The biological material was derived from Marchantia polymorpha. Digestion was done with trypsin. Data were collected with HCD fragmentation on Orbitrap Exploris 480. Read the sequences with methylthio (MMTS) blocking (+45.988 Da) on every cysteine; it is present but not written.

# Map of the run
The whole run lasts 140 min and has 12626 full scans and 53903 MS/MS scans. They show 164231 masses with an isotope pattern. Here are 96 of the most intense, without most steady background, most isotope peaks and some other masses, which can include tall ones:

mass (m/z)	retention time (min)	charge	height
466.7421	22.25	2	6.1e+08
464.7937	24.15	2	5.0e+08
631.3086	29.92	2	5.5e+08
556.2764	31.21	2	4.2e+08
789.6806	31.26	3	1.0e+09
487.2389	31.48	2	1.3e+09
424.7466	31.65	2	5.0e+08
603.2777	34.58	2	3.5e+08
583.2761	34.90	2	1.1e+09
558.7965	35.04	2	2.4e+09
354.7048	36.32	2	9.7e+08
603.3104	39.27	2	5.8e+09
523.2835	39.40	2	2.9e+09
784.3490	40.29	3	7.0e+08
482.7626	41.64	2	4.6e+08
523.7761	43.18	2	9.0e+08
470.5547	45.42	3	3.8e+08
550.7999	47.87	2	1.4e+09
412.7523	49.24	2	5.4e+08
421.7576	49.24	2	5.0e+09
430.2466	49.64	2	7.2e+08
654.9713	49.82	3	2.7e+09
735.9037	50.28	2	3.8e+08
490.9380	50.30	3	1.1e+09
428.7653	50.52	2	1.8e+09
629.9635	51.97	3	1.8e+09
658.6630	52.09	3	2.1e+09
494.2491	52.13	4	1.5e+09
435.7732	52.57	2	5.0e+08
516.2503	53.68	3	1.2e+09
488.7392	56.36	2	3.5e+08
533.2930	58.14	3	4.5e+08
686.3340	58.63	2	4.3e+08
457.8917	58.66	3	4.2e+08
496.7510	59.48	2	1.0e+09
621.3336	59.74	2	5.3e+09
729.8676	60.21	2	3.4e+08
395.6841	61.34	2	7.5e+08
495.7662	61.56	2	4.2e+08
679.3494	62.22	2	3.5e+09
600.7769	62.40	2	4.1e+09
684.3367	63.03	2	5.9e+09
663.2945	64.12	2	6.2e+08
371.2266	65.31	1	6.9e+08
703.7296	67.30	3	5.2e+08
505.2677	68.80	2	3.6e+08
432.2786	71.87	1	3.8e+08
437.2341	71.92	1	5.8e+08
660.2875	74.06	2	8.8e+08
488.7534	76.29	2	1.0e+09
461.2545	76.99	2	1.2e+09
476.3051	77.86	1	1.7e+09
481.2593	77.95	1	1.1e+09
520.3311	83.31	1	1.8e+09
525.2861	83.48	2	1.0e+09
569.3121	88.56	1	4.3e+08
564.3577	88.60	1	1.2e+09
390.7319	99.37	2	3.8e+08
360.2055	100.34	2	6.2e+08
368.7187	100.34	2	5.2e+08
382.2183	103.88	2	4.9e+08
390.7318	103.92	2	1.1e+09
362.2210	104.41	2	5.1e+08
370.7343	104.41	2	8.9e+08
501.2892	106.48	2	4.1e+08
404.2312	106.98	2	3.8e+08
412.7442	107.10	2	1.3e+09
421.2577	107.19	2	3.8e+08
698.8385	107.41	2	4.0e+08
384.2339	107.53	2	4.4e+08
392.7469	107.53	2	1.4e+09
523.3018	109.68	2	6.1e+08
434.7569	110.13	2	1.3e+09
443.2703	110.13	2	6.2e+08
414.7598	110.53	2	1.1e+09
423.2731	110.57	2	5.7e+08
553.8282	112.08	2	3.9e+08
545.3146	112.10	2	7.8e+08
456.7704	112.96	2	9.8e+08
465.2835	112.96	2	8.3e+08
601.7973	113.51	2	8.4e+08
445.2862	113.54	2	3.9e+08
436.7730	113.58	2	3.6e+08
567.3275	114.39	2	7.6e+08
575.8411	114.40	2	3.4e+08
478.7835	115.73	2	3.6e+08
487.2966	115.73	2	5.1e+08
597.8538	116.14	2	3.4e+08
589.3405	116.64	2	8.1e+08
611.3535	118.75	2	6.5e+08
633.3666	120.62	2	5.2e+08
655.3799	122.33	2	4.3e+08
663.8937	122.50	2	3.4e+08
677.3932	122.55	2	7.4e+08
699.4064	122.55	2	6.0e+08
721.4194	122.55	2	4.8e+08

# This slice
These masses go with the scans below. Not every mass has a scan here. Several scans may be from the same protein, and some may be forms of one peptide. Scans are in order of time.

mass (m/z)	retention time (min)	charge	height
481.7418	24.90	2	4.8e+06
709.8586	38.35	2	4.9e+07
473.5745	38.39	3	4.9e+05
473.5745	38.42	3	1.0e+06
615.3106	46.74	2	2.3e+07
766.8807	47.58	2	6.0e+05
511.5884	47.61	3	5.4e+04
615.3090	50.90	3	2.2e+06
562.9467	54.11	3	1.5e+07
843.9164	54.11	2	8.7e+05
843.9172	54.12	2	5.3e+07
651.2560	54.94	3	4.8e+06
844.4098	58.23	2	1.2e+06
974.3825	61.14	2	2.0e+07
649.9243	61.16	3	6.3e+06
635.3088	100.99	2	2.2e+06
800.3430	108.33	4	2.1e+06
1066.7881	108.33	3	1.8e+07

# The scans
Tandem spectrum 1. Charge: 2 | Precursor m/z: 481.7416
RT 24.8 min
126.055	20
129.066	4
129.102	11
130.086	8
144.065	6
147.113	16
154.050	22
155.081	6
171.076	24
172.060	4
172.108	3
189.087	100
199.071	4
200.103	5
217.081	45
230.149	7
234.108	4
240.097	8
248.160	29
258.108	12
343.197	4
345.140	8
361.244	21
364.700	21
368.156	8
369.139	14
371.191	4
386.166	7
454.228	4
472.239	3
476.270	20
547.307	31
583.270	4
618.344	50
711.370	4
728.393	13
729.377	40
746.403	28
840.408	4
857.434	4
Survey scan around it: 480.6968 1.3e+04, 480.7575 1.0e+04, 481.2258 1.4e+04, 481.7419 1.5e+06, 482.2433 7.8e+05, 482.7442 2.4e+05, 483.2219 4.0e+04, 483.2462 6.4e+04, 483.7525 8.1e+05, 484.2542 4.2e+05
Proposed peptide: SEQAADLTK
Conf.: 99%
Runners-up: -
Source protein: Eukaryotic translation initiation factor 5B (AXG93_4242s1090, A0A176VVP8)
Fragment assignments:
ion	m/z
a2	189.087
y6	618.344
b2	217.081
y7-NH3	729.377
y5	547.307
y2	248.160
y7	746.403
y3	361.244
y7-H2O^2	364.700
y4	476.270
y1	147.113
y7-H2O	728.393
EQ internal	258.108
y1-H2O	129.102
EQ-H2O internal	240.097
y1-NH3	130.086
b3	345.140
QAAD internal	386.166
y2-H2O	230.149
QA internal	200.103
AADL internal	371.191
y8-H2O	857.434
b2-H2O	199.071
QA-CO internal	172.108

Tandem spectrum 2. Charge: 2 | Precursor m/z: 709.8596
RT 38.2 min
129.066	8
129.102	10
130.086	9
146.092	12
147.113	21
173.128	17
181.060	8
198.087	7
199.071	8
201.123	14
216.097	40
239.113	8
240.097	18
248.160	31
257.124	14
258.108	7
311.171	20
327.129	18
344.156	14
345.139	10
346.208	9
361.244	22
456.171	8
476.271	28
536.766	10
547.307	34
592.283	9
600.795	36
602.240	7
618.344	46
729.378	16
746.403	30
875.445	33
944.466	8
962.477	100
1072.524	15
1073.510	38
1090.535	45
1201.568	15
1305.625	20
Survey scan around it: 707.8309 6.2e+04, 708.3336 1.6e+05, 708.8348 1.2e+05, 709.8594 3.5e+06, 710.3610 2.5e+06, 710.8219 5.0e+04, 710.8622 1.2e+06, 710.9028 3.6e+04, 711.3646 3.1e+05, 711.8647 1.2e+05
Against scan 1, this peptide measures about 456.24 Da heavier. Recurring here: that scan's y1, y2, y3, y4, y5, y6 and y7.
Proposed peptide: ISQQSEQAADLTK
Conf.: 99%
Runners-up: -
Source protein: Eukaryotic translation initiation factor 5B (AXG93_4242s1090, A0A176VVP8)
Fragment assignments:
ion	m/z
y9	962.477
y6	618.344
y10	1090.535
SQ internal	216.097
y10-NH3	1073.510
y11-H2O^2	600.795
y5	547.307
y8	875.445
y2	248.160
y7	746.403
y4	476.271
y3	361.244
y1	147.113
y12	1305.625
b3-H2O	311.171
QSE-H2O internal	327.129
EQ-H2O internal	240.097
a2	173.128
y7-NH3	729.378
y11-NH3	1201.568
y10-H2O	1072.524
QQ internal	257.124
b2	201.123
SQQ internal	344.156
y10-H2O^2	536.766
QSE internal	345.139
y1-H2O	129.102
y1-NH3	130.086
y9-H2O	944.466
EQ internal	258.108
SQ-H2O internal	198.087

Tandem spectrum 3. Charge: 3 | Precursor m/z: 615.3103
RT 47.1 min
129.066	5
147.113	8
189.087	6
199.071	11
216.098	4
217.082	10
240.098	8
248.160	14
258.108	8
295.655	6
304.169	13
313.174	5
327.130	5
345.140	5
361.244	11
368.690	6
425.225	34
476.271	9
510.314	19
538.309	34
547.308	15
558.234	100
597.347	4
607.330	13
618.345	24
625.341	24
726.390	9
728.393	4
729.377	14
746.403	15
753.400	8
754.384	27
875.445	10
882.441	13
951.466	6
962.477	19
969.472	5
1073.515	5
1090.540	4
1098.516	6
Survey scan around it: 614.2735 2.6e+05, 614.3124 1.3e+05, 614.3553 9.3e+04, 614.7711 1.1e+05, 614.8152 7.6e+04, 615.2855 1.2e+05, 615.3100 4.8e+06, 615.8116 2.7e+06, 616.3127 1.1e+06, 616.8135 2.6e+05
Compared with scan 2, the neutral mass is about 425.20 Da heavier. Recurring here: that scan's y3, y4, y5, y6, y7, y8, y9 and y10.
Proposed peptide: RGPNISQ[Deamidated]QSEQAADLTK
Conf.: 85%
Runners-up: RGPNISQQ[Deamidated]SEQAADLTK, 15%
Source protein: Eukaryotic translation initiation factor 5B (AXG93_4242s1090, A0A176VVP8)
Fragment assignments (top candidate):
ion	m/z
b5	538.309
b4	425.225
b7	754.384
y6	618.345
b6	625.341
a5	510.314
y9	962.477
y5	547.308
y7	746.403
y2	248.160
y7-NH3	729.377
b6-H2O	607.330
b8	882.441
b6-H2O^2	304.169
SQ[Deamidated]-H2O internal	199.071
y3	361.244
y8	875.445
SQ[Deamidated] internal	217.082
y4	476.271
a7	726.390
y1	147.113
Q[Deamidated]Q internal	258.108
SQ[Deamidated]-CO internal	189.087
b10	1098.516
b9-H2O	951.466
b7-H2O^2	368.690
SQ[Deamidated]Q-H2O internal	327.130
SQ[Deamidated]Q internal	345.140
b9	969.472
y10-NH3	1073.515
b6^2	313.174
QS internal	216.098
a6	597.347
y7-H2O	728.393
y10	1090.540

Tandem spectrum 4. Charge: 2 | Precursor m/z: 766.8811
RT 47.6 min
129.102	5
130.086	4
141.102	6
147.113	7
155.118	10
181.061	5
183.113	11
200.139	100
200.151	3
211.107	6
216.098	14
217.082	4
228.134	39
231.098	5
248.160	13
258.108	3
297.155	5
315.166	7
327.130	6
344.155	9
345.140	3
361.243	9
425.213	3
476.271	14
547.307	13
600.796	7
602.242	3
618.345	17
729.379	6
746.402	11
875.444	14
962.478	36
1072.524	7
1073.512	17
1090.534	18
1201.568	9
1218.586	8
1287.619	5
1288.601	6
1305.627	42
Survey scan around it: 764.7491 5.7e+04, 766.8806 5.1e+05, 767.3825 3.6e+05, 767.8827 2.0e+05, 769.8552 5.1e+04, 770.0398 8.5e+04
Relative to scan 2, the neutral mass is about 114.04 Da heavier. Shared peaks include that scan's y4, y5, y6, y7, y8, y9, y10 and y12. Shifted by that mass: scan 2's b2 to 315.166 (b3 here).
Proposed peptide: NISQQSEQAADLTK
Conf.: 99%
Runners-up: -
Source protein: Eukaryotic translation initiation factor 5B (AXG93_4242s1090, A0A176VVP8)
Fragment assignments:
ion	m/z
a2	200.139
y12	1305.627
b2	228.134
y9	962.478
y10	1090.534
y10-NH3	1073.512
y6	618.345
SQ internal	216.098
y8	875.444
y4	476.271
y5	547.307
y2	248.160
y7	746.402
y3	361.243
y11-NH3	1201.568
SQQ internal	344.155
y11	1218.586
y10-H2O	1072.524
b3	315.166
y11-H2O^2	600.796
y1	147.113
b2-NH3	211.107
y7-NH3	729.379
y12-NH3	1288.601
QSE-H2O internal	327.130
b3-H2O	297.155
y1-H2O	129.102
y12-H2O	1287.619
SE internal	217.082
y1-NH3	130.086
b4-H2O	425.213
EQ internal	258.108
QSE internal	345.140

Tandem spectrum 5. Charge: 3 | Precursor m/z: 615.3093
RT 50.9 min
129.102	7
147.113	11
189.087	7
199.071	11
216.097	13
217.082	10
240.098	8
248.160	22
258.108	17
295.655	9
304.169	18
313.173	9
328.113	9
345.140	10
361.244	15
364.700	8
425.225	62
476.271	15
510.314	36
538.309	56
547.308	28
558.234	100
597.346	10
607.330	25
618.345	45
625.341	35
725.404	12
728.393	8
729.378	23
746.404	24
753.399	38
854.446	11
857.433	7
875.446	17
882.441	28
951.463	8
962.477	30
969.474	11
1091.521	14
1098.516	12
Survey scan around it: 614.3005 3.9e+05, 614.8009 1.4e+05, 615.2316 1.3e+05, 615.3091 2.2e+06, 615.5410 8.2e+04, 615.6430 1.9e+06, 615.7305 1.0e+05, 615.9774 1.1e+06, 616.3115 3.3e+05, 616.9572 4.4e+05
The same precursor as scan 3, but 4 min later. A modification may sit on another residue here, which would move the fragments between the two sites. Recurring here: that scan's y2, y3, y4, y5, y6, y7, y8 and y9.
Proposed peptide: RGPNISQQ[Deamidated]SEQAADLTK
Conf.: 99%
Runners-up: -
Source protein: Eukaryotic translation initiation factor 5B (AXG93_4242s1090, A0A176VVP8)
Fragment assignments:
ion	m/z
b4	425.225
b5	538.309
y6	618.345
b7	753.399
a5	510.314
b6	625.341
y9	962.477
b8	882.441
y5	547.308
b6-H2O	607.330
y7	746.404
y7-NH3	729.378
y2	248.160
b6-H2O^2	304.169
QQ[Deamidated] internal	258.108
y8	875.446
y3	361.244
y4	476.271
y10	1091.521
SQ internal	216.097
b10	1098.516
a7	725.404
y1	147.113
b9	969.474
Q[Deamidated]S-H2O internal	199.071
a8	854.446
SQQ[Deamidated] internal	345.140
Q[Deamidated]S internal	217.082
a6	597.346
b6^2	313.173
y7-H2O	728.393
b9-H2O	951.463
y7-H2O^2	364.700
y8-H2O	857.433
y1-H2O	129.102
Q[Deamidated]S-CO internal	189.087

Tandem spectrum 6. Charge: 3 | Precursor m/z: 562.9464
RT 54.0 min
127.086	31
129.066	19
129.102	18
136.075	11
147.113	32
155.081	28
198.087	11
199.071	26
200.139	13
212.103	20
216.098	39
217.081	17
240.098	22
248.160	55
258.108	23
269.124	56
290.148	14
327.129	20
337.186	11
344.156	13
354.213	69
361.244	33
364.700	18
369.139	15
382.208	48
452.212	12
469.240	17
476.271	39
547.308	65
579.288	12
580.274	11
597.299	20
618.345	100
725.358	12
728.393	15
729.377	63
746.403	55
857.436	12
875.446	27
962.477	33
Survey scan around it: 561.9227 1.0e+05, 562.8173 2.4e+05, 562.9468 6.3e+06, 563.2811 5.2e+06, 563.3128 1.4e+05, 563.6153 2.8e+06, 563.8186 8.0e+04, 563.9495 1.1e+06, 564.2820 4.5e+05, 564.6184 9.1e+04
Against scan 4, the neutral mass is about 154.07 Da heavier. Recurring here: that scan's y2, y3, y4, y5, y6, y7, y8 and y9. Moved by the same mass: that scan's b2 to 382.208 (b4 here), b3 to 469.240 (b5 here).
Proposed peptide: GPNISQQSEQAADLTK
Conf.: 99%
Runners-up: -
Source protein: Eukaryotic translation initiation factor 5B (AXG93_4242s1090, A0A176VVP8)
Fragment assignments:
ion	m/z
y6	618.345
a4	354.213
y5	547.308
y7-NH3	729.377
b3	269.124
y7	746.403
y2	248.160
b4	382.208
y4	476.271
SQ internal	216.098
y3	361.244
y9	962.477
y1	147.113
a2	127.086
b2	155.081
y8	875.446
SE-H2O internal	199.071
EQ internal	258.108
EQ-H2O internal	240.098
PN internal	212.103
b6	597.299
y1-H2O	129.102
y7-H2O^2	364.700
b5	469.240
SE internal	217.081
y7-H2O	728.393
SQQ internal	344.156
b7	725.358
y8-H2O	857.436
b6-H2O	579.288
b5-NH3	452.212
SQ-H2O internal	198.087
b6-NH3	580.274

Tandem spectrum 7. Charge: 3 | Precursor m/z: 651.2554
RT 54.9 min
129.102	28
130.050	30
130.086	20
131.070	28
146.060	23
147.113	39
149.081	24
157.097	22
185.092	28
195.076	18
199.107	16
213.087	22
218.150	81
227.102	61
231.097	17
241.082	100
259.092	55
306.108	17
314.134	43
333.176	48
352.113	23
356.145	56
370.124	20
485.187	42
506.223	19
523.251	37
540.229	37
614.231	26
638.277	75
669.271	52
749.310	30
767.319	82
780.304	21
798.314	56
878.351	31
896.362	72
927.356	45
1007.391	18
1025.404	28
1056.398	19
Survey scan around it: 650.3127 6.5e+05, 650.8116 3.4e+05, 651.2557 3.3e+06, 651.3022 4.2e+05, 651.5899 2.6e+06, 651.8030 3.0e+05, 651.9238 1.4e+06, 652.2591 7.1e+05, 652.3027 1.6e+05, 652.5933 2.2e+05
Proposed peptide: SPEPEEEEEEEDW[Trp->Kynurenin]DAK
Conf.: 80%
Runners-up: PSEPEEEEEEEDW[Trp->Kynurenin]DAK, 10%
Source protein: Eukaryotic translation initiation factor 5B (AXG93_4242s1090, A0A176VVP8), if the peptide is right
Fragment assignments (top candidate):
ion	m/z
EE-H2O internal	241.082
y6	767.319
y2	218.150
y5	638.277
y7	896.362
PE internal	227.102
b7	798.314
EPE internal	356.145
EE internal	259.092
b6	669.271
y3	333.176
b8	927.356
b3	314.134
EPEE internal	485.187
y1	147.113
b5	540.229
y4	523.251
y7-H2O	878.351
y6-H2O	749.310
b2	185.092
y1-H2O	129.102
y8	1025.404
PEEEE internal	614.231
a2	157.097
b7-H2O	780.304
y1-NH3	130.086
y4-NH3	506.223
b9	1056.398
y8-H2O	1007.391
DW[Trp->Kynurenin] internal	306.108
EE-CO internal	231.097
PE-CO internal	199.107

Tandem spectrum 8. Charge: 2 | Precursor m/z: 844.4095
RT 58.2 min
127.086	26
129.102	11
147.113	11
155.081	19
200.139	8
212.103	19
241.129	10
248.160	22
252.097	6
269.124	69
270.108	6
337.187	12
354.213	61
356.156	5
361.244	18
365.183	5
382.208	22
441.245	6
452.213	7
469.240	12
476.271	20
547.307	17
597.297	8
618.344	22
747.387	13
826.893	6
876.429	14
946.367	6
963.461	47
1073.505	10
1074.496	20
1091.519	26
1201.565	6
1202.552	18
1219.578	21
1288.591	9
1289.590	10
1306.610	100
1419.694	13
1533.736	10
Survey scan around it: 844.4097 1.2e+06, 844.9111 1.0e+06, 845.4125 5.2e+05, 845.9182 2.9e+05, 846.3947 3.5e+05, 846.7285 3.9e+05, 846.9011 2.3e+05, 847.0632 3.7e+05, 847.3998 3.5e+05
Against scan 6, this peptide measures about 0.99 Da heavier. Shared peaks include that scan's b5, b6, y1, y2, y3, y4, y5 and y6. Moved by the same mass: that scan's y7 to 747.387, y8 to 876.429, y9 to 963.461.
Proposed peptide: GPNISQQSEQ[Deamidated]AADLTK
Conf.: 99%
Runners-up: -
Source protein: Eukaryotic translation initiation factor 5B (AXG93_4242s1090, A0A176VVP8)
Fragment assignments:
ion	m/z
y12	1306.610
b3	269.124
a4	354.213
y9	963.461
y10	1091.519
a2	127.086
b4	382.208
y6	618.344
y2	248.160
y11	1219.578
y10-NH3	1074.496
y4	476.271
PN internal	212.103
b2	155.081
y11-NH3	1202.552
y3	361.244
y5	547.307
y8	876.429
y13	1419.694
y7	747.387
b5	469.240
y1-H2O	129.102
y1	147.113
y10-H2O	1073.505
a3	241.129
y12-NH3	1289.590
y14	1533.736
y12-H2O	1288.591
b6	597.297
b5-NH3	452.213
b3-NH3	252.097
y11-H2O	1201.565
a5	441.245
b4-NH3	365.183

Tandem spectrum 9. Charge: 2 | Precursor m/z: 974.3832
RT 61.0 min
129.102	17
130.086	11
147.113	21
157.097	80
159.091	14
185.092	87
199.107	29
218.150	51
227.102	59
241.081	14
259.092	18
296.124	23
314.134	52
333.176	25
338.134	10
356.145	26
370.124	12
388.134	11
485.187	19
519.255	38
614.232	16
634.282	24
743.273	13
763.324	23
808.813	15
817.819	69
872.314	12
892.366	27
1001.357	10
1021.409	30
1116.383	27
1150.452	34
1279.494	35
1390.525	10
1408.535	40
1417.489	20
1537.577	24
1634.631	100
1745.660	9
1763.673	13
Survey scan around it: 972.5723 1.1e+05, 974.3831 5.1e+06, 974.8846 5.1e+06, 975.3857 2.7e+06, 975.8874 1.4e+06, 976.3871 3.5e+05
Proposed peptide: SPEPEEEEEEEDWDAK
Conf.: 99%
Runners-up: -
Source protein: Eukaryotic translation initiation factor 5B (AXG93_4242s1090, A0A176VVP8)
Fragment assignments:
ion	m/z
y13	1634.631
b2	185.092
a2	157.097
y13^2	817.819
PE internal	227.102
b3	314.134
y2	218.150
y11	1408.535
y4	519.255
y10	1279.494
y9	1150.452
y8	1021.409
PE-CO internal	199.107
y7	892.366
EPE internal	356.145
y3	333.176
y12	1537.577
y5	634.282
b3-H2O	296.124
y6	763.324
y1	147.113
EPEE internal	485.187
EE internal	259.092
y1-H2O	129.102
PEEEE internal	614.232
y13-H2O^2	808.813
EE-H2O internal	241.081
immonium W	159.091
PEEEEE internal	743.273
y14	1763.673
EEE-H2O internal	370.124
y1-NH3	130.086
EEE internal	388.134
y11-H2O	1390.525
EPE-H2O internal	338.134
y14-H2O	1745.660

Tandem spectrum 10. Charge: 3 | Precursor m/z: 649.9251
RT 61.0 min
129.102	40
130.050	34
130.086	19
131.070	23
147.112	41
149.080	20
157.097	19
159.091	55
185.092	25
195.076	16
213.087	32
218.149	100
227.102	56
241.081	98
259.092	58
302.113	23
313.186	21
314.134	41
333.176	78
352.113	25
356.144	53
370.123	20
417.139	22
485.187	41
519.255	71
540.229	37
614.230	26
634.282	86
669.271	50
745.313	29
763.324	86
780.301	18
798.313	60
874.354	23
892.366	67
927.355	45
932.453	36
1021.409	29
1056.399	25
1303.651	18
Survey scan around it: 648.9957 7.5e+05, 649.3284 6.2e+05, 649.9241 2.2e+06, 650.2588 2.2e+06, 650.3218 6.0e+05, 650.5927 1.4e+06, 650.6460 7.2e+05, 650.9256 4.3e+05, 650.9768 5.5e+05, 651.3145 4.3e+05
The same neutral mass as scan 9, in a different charge state and at about the same time. Recurring here: scan 9's y1, y2, y3, y4, y5, y6, y7 and y8.
Proposed peptide: SPEPEEEEEEEDWDAK
Conf.: 90%
Runners-up: PSEPEEEEEEEDWDAK, 10%
Source protein: Eukaryotic translation initiation factor 5B (AXG93_4242s1090, A0A176VVP8)
Fragment assignments (top candidate):
ion	m/z
y2	218.149
EE-H2O internal	241.081
y5	634.282
y6	763.324
y3	333.176
y4	519.255
y7	892.366
b7	798.313
EE internal	259.092
PE internal	227.102
immonium W	159.091
EPE internal	356.144
b6	669.271
b8	927.355
b3	314.134
EPEE internal	485.187
y1	147.112
y1-H2O	129.102
b5	540.229
y8	1021.409
y6-H2O	745.313
PEEEE internal	614.230
b2	185.092
b9	1056.399
DW internal	302.113
y7-H2O	874.354
DWD internal	417.139
a2	157.097
y1-NH3	130.086
b7-H2O	780.301

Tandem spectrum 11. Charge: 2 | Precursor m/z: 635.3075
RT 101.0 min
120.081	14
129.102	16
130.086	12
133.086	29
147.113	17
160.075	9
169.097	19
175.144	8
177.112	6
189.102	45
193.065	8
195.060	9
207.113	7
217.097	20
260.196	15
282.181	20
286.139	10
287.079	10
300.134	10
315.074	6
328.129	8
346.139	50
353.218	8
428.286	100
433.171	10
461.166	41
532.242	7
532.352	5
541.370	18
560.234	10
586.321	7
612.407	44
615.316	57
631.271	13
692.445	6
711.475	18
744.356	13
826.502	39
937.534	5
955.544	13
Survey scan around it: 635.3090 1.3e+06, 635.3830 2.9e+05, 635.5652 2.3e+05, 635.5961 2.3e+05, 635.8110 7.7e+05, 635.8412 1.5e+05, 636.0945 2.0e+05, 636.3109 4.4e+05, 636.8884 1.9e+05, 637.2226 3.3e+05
Proposed peptide: S[Phospho]FEDVALPAIK
Conf.: 98%
Runners-up: -
Source protein: Eukaryotic translation initiation factor 5B (AXG93_4242s1090, A0A176VVP8)
Fragment assignments:
ion	m/z
y4	428.286
b3-H3PO4	346.139
y6	612.407
b4-H3PO4	461.166
y8	826.502
b2-H3PO4	217.097
ALP internal	282.181
PA internal	169.097
y7	711.475
y5	541.370
y1	147.113
y1-H2O	129.102
y2	260.196
immonium F	120.081
b7-H3PO4	744.356
y9	955.544
b6-H3PO4	631.271
y1-NH3	130.086
DVA internal	286.139
b5-H3PO4	560.234
a2	287.079
ALPA internal	353.218
precursor-H3PO4^2	586.321
b2	315.074
y9-H2O	937.534

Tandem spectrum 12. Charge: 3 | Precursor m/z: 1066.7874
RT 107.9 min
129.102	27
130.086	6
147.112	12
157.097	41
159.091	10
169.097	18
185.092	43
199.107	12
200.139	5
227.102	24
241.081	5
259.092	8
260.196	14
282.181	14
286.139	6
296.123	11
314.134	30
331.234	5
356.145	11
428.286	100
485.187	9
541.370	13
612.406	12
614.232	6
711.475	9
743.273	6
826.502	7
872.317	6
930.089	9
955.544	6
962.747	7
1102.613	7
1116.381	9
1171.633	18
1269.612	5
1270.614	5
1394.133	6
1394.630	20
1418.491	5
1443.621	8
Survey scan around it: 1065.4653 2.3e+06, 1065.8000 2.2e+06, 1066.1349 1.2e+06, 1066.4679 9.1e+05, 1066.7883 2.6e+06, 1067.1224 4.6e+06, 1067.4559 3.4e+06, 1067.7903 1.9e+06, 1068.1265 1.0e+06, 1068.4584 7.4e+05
Compared with scan 11, the neutral mass is about 1928.74 Da heavier. Recurring here: that scan's y1, y2, y4, y5, y6, y7, y8 and y9.
Proposed peptide: SPEPEEEEEEEDWDAKS[Phospho]FEDVALPAIK
Conf.: 99%
Runners-up: -
Source protein: Eukaryotic translation initiation factor 5B (AXG93_4242s1090, A0A176VVP8)
Fragment assignments:
ion	m/z
y4	428.286
b2	185.092
a2	157.097
b3	314.134
y1-H2O	129.102
PE internal	227.102
y24-H3PO4^2 M+1	1394.630
y11-H3PO4	1171.633
PA internal	169.097
y2	260.196
ALP internal	282.181
y5	541.370
y6	612.406
PE-CO internal	199.107
y1	147.112
EPE internal	356.145
b3-H2O	296.123
immonium W	159.091
EPEE internal	485.187
y7	711.475
EE internal	259.092
y10	1102.613
y8	826.502
PEEEE internal	614.232
PEEEEE internal	743.273
y24-H3PO4^2	1394.133
a3	286.139
y9	955.544
y1-NH3	130.086
EE-H2O internal	241.081
AK internal	200.139
y11 M+1	1270.614
y3	331.234
y11	1269.612

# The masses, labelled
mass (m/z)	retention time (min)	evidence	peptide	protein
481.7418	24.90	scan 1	SEQAADLTK	Eukaryotic translation initiation factor 5B (A0A176VVP8)
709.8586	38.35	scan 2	ISQQSEQAADLTK	Eukaryotic translation initiation factor 5B (A0A176VVP8)
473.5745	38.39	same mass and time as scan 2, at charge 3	ISQQSEQAADLTK	Eukaryotic translation initiation factor 5B (A0A176VVP8)
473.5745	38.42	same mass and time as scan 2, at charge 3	ISQQSEQAADLTK	Eukaryotic translation initiation factor 5B (A0A176VVP8)
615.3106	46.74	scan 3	RGPNISQ[Deamidated]QSEQAADLTK (site uncertain)	Eukaryotic translation initiation factor 5B (A0A176VVP8)
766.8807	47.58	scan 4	NISQQSEQAADLTK	Eukaryotic translation initiation factor 5B (A0A176VVP8)
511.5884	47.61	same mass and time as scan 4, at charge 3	NISQQSEQAADLTK	Eukaryotic translation initiation factor 5B (A0A176VVP8)
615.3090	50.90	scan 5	RGPNISQQ[Deamidated]SEQAADLTK	Eukaryotic translation initiation factor 5B (A0A176VVP8)
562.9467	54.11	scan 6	GPNISQQSEQAADLTK	Eukaryotic translation initiation factor 5B (A0A176VVP8)
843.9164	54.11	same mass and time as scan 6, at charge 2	GPNISQQSEQAADLTK	Eukaryotic translation initiation factor 5B (A0A176VVP8)
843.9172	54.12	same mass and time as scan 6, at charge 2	GPNISQQSEQAADLTK	Eukaryotic translation initiation factor 5B (A0A176VVP8)
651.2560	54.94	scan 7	SPEPEEEEEEEDW[Trp->Kynurenin]DAK (uncertain)	Eukaryotic translation initiation factor 5B (A0A176VVP8), if the peptide is right
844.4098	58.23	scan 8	GPNISQQSEQ[Deamidated]AADLTK	Eukaryotic translation initiation factor 5B (A0A176VVP8)
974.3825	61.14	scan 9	SPEPEEEEEEEDWDAK	Eukaryotic translation initiation factor 5B (A0A176VVP8)
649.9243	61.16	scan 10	SPEPEEEEEEEDWDAK	Eukaryotic translation initiation factor 5B (A0A176VVP8)
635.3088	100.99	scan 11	S[Phospho]FEDVALPAIK	Eukaryotic translation initiation factor 5B (A0A176VVP8)
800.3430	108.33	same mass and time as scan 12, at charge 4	SPEPEEEEEEEDWDAKS[Phospho]FEDVALPAIK	Eukaryotic translation initiation factor 5B (A0A176VVP8)
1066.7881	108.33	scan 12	SPEPEEEEEEEDWDAKS[Phospho]FEDVALPAIK	Eukaryotic translation initiation factor 5B (A0A176VVP8)

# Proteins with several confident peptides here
- Scans 1, 2, 3, 4, 5, 6, 8, 9, 10, 11 and 12: 8 peptides of Eukaryotic translation initiation factor 5B (AXG93_4242s1090, A0A176VVP8). These scans cover residues 739-755 and 799-825 of its 1601 residues. Scan 7 may belong here too.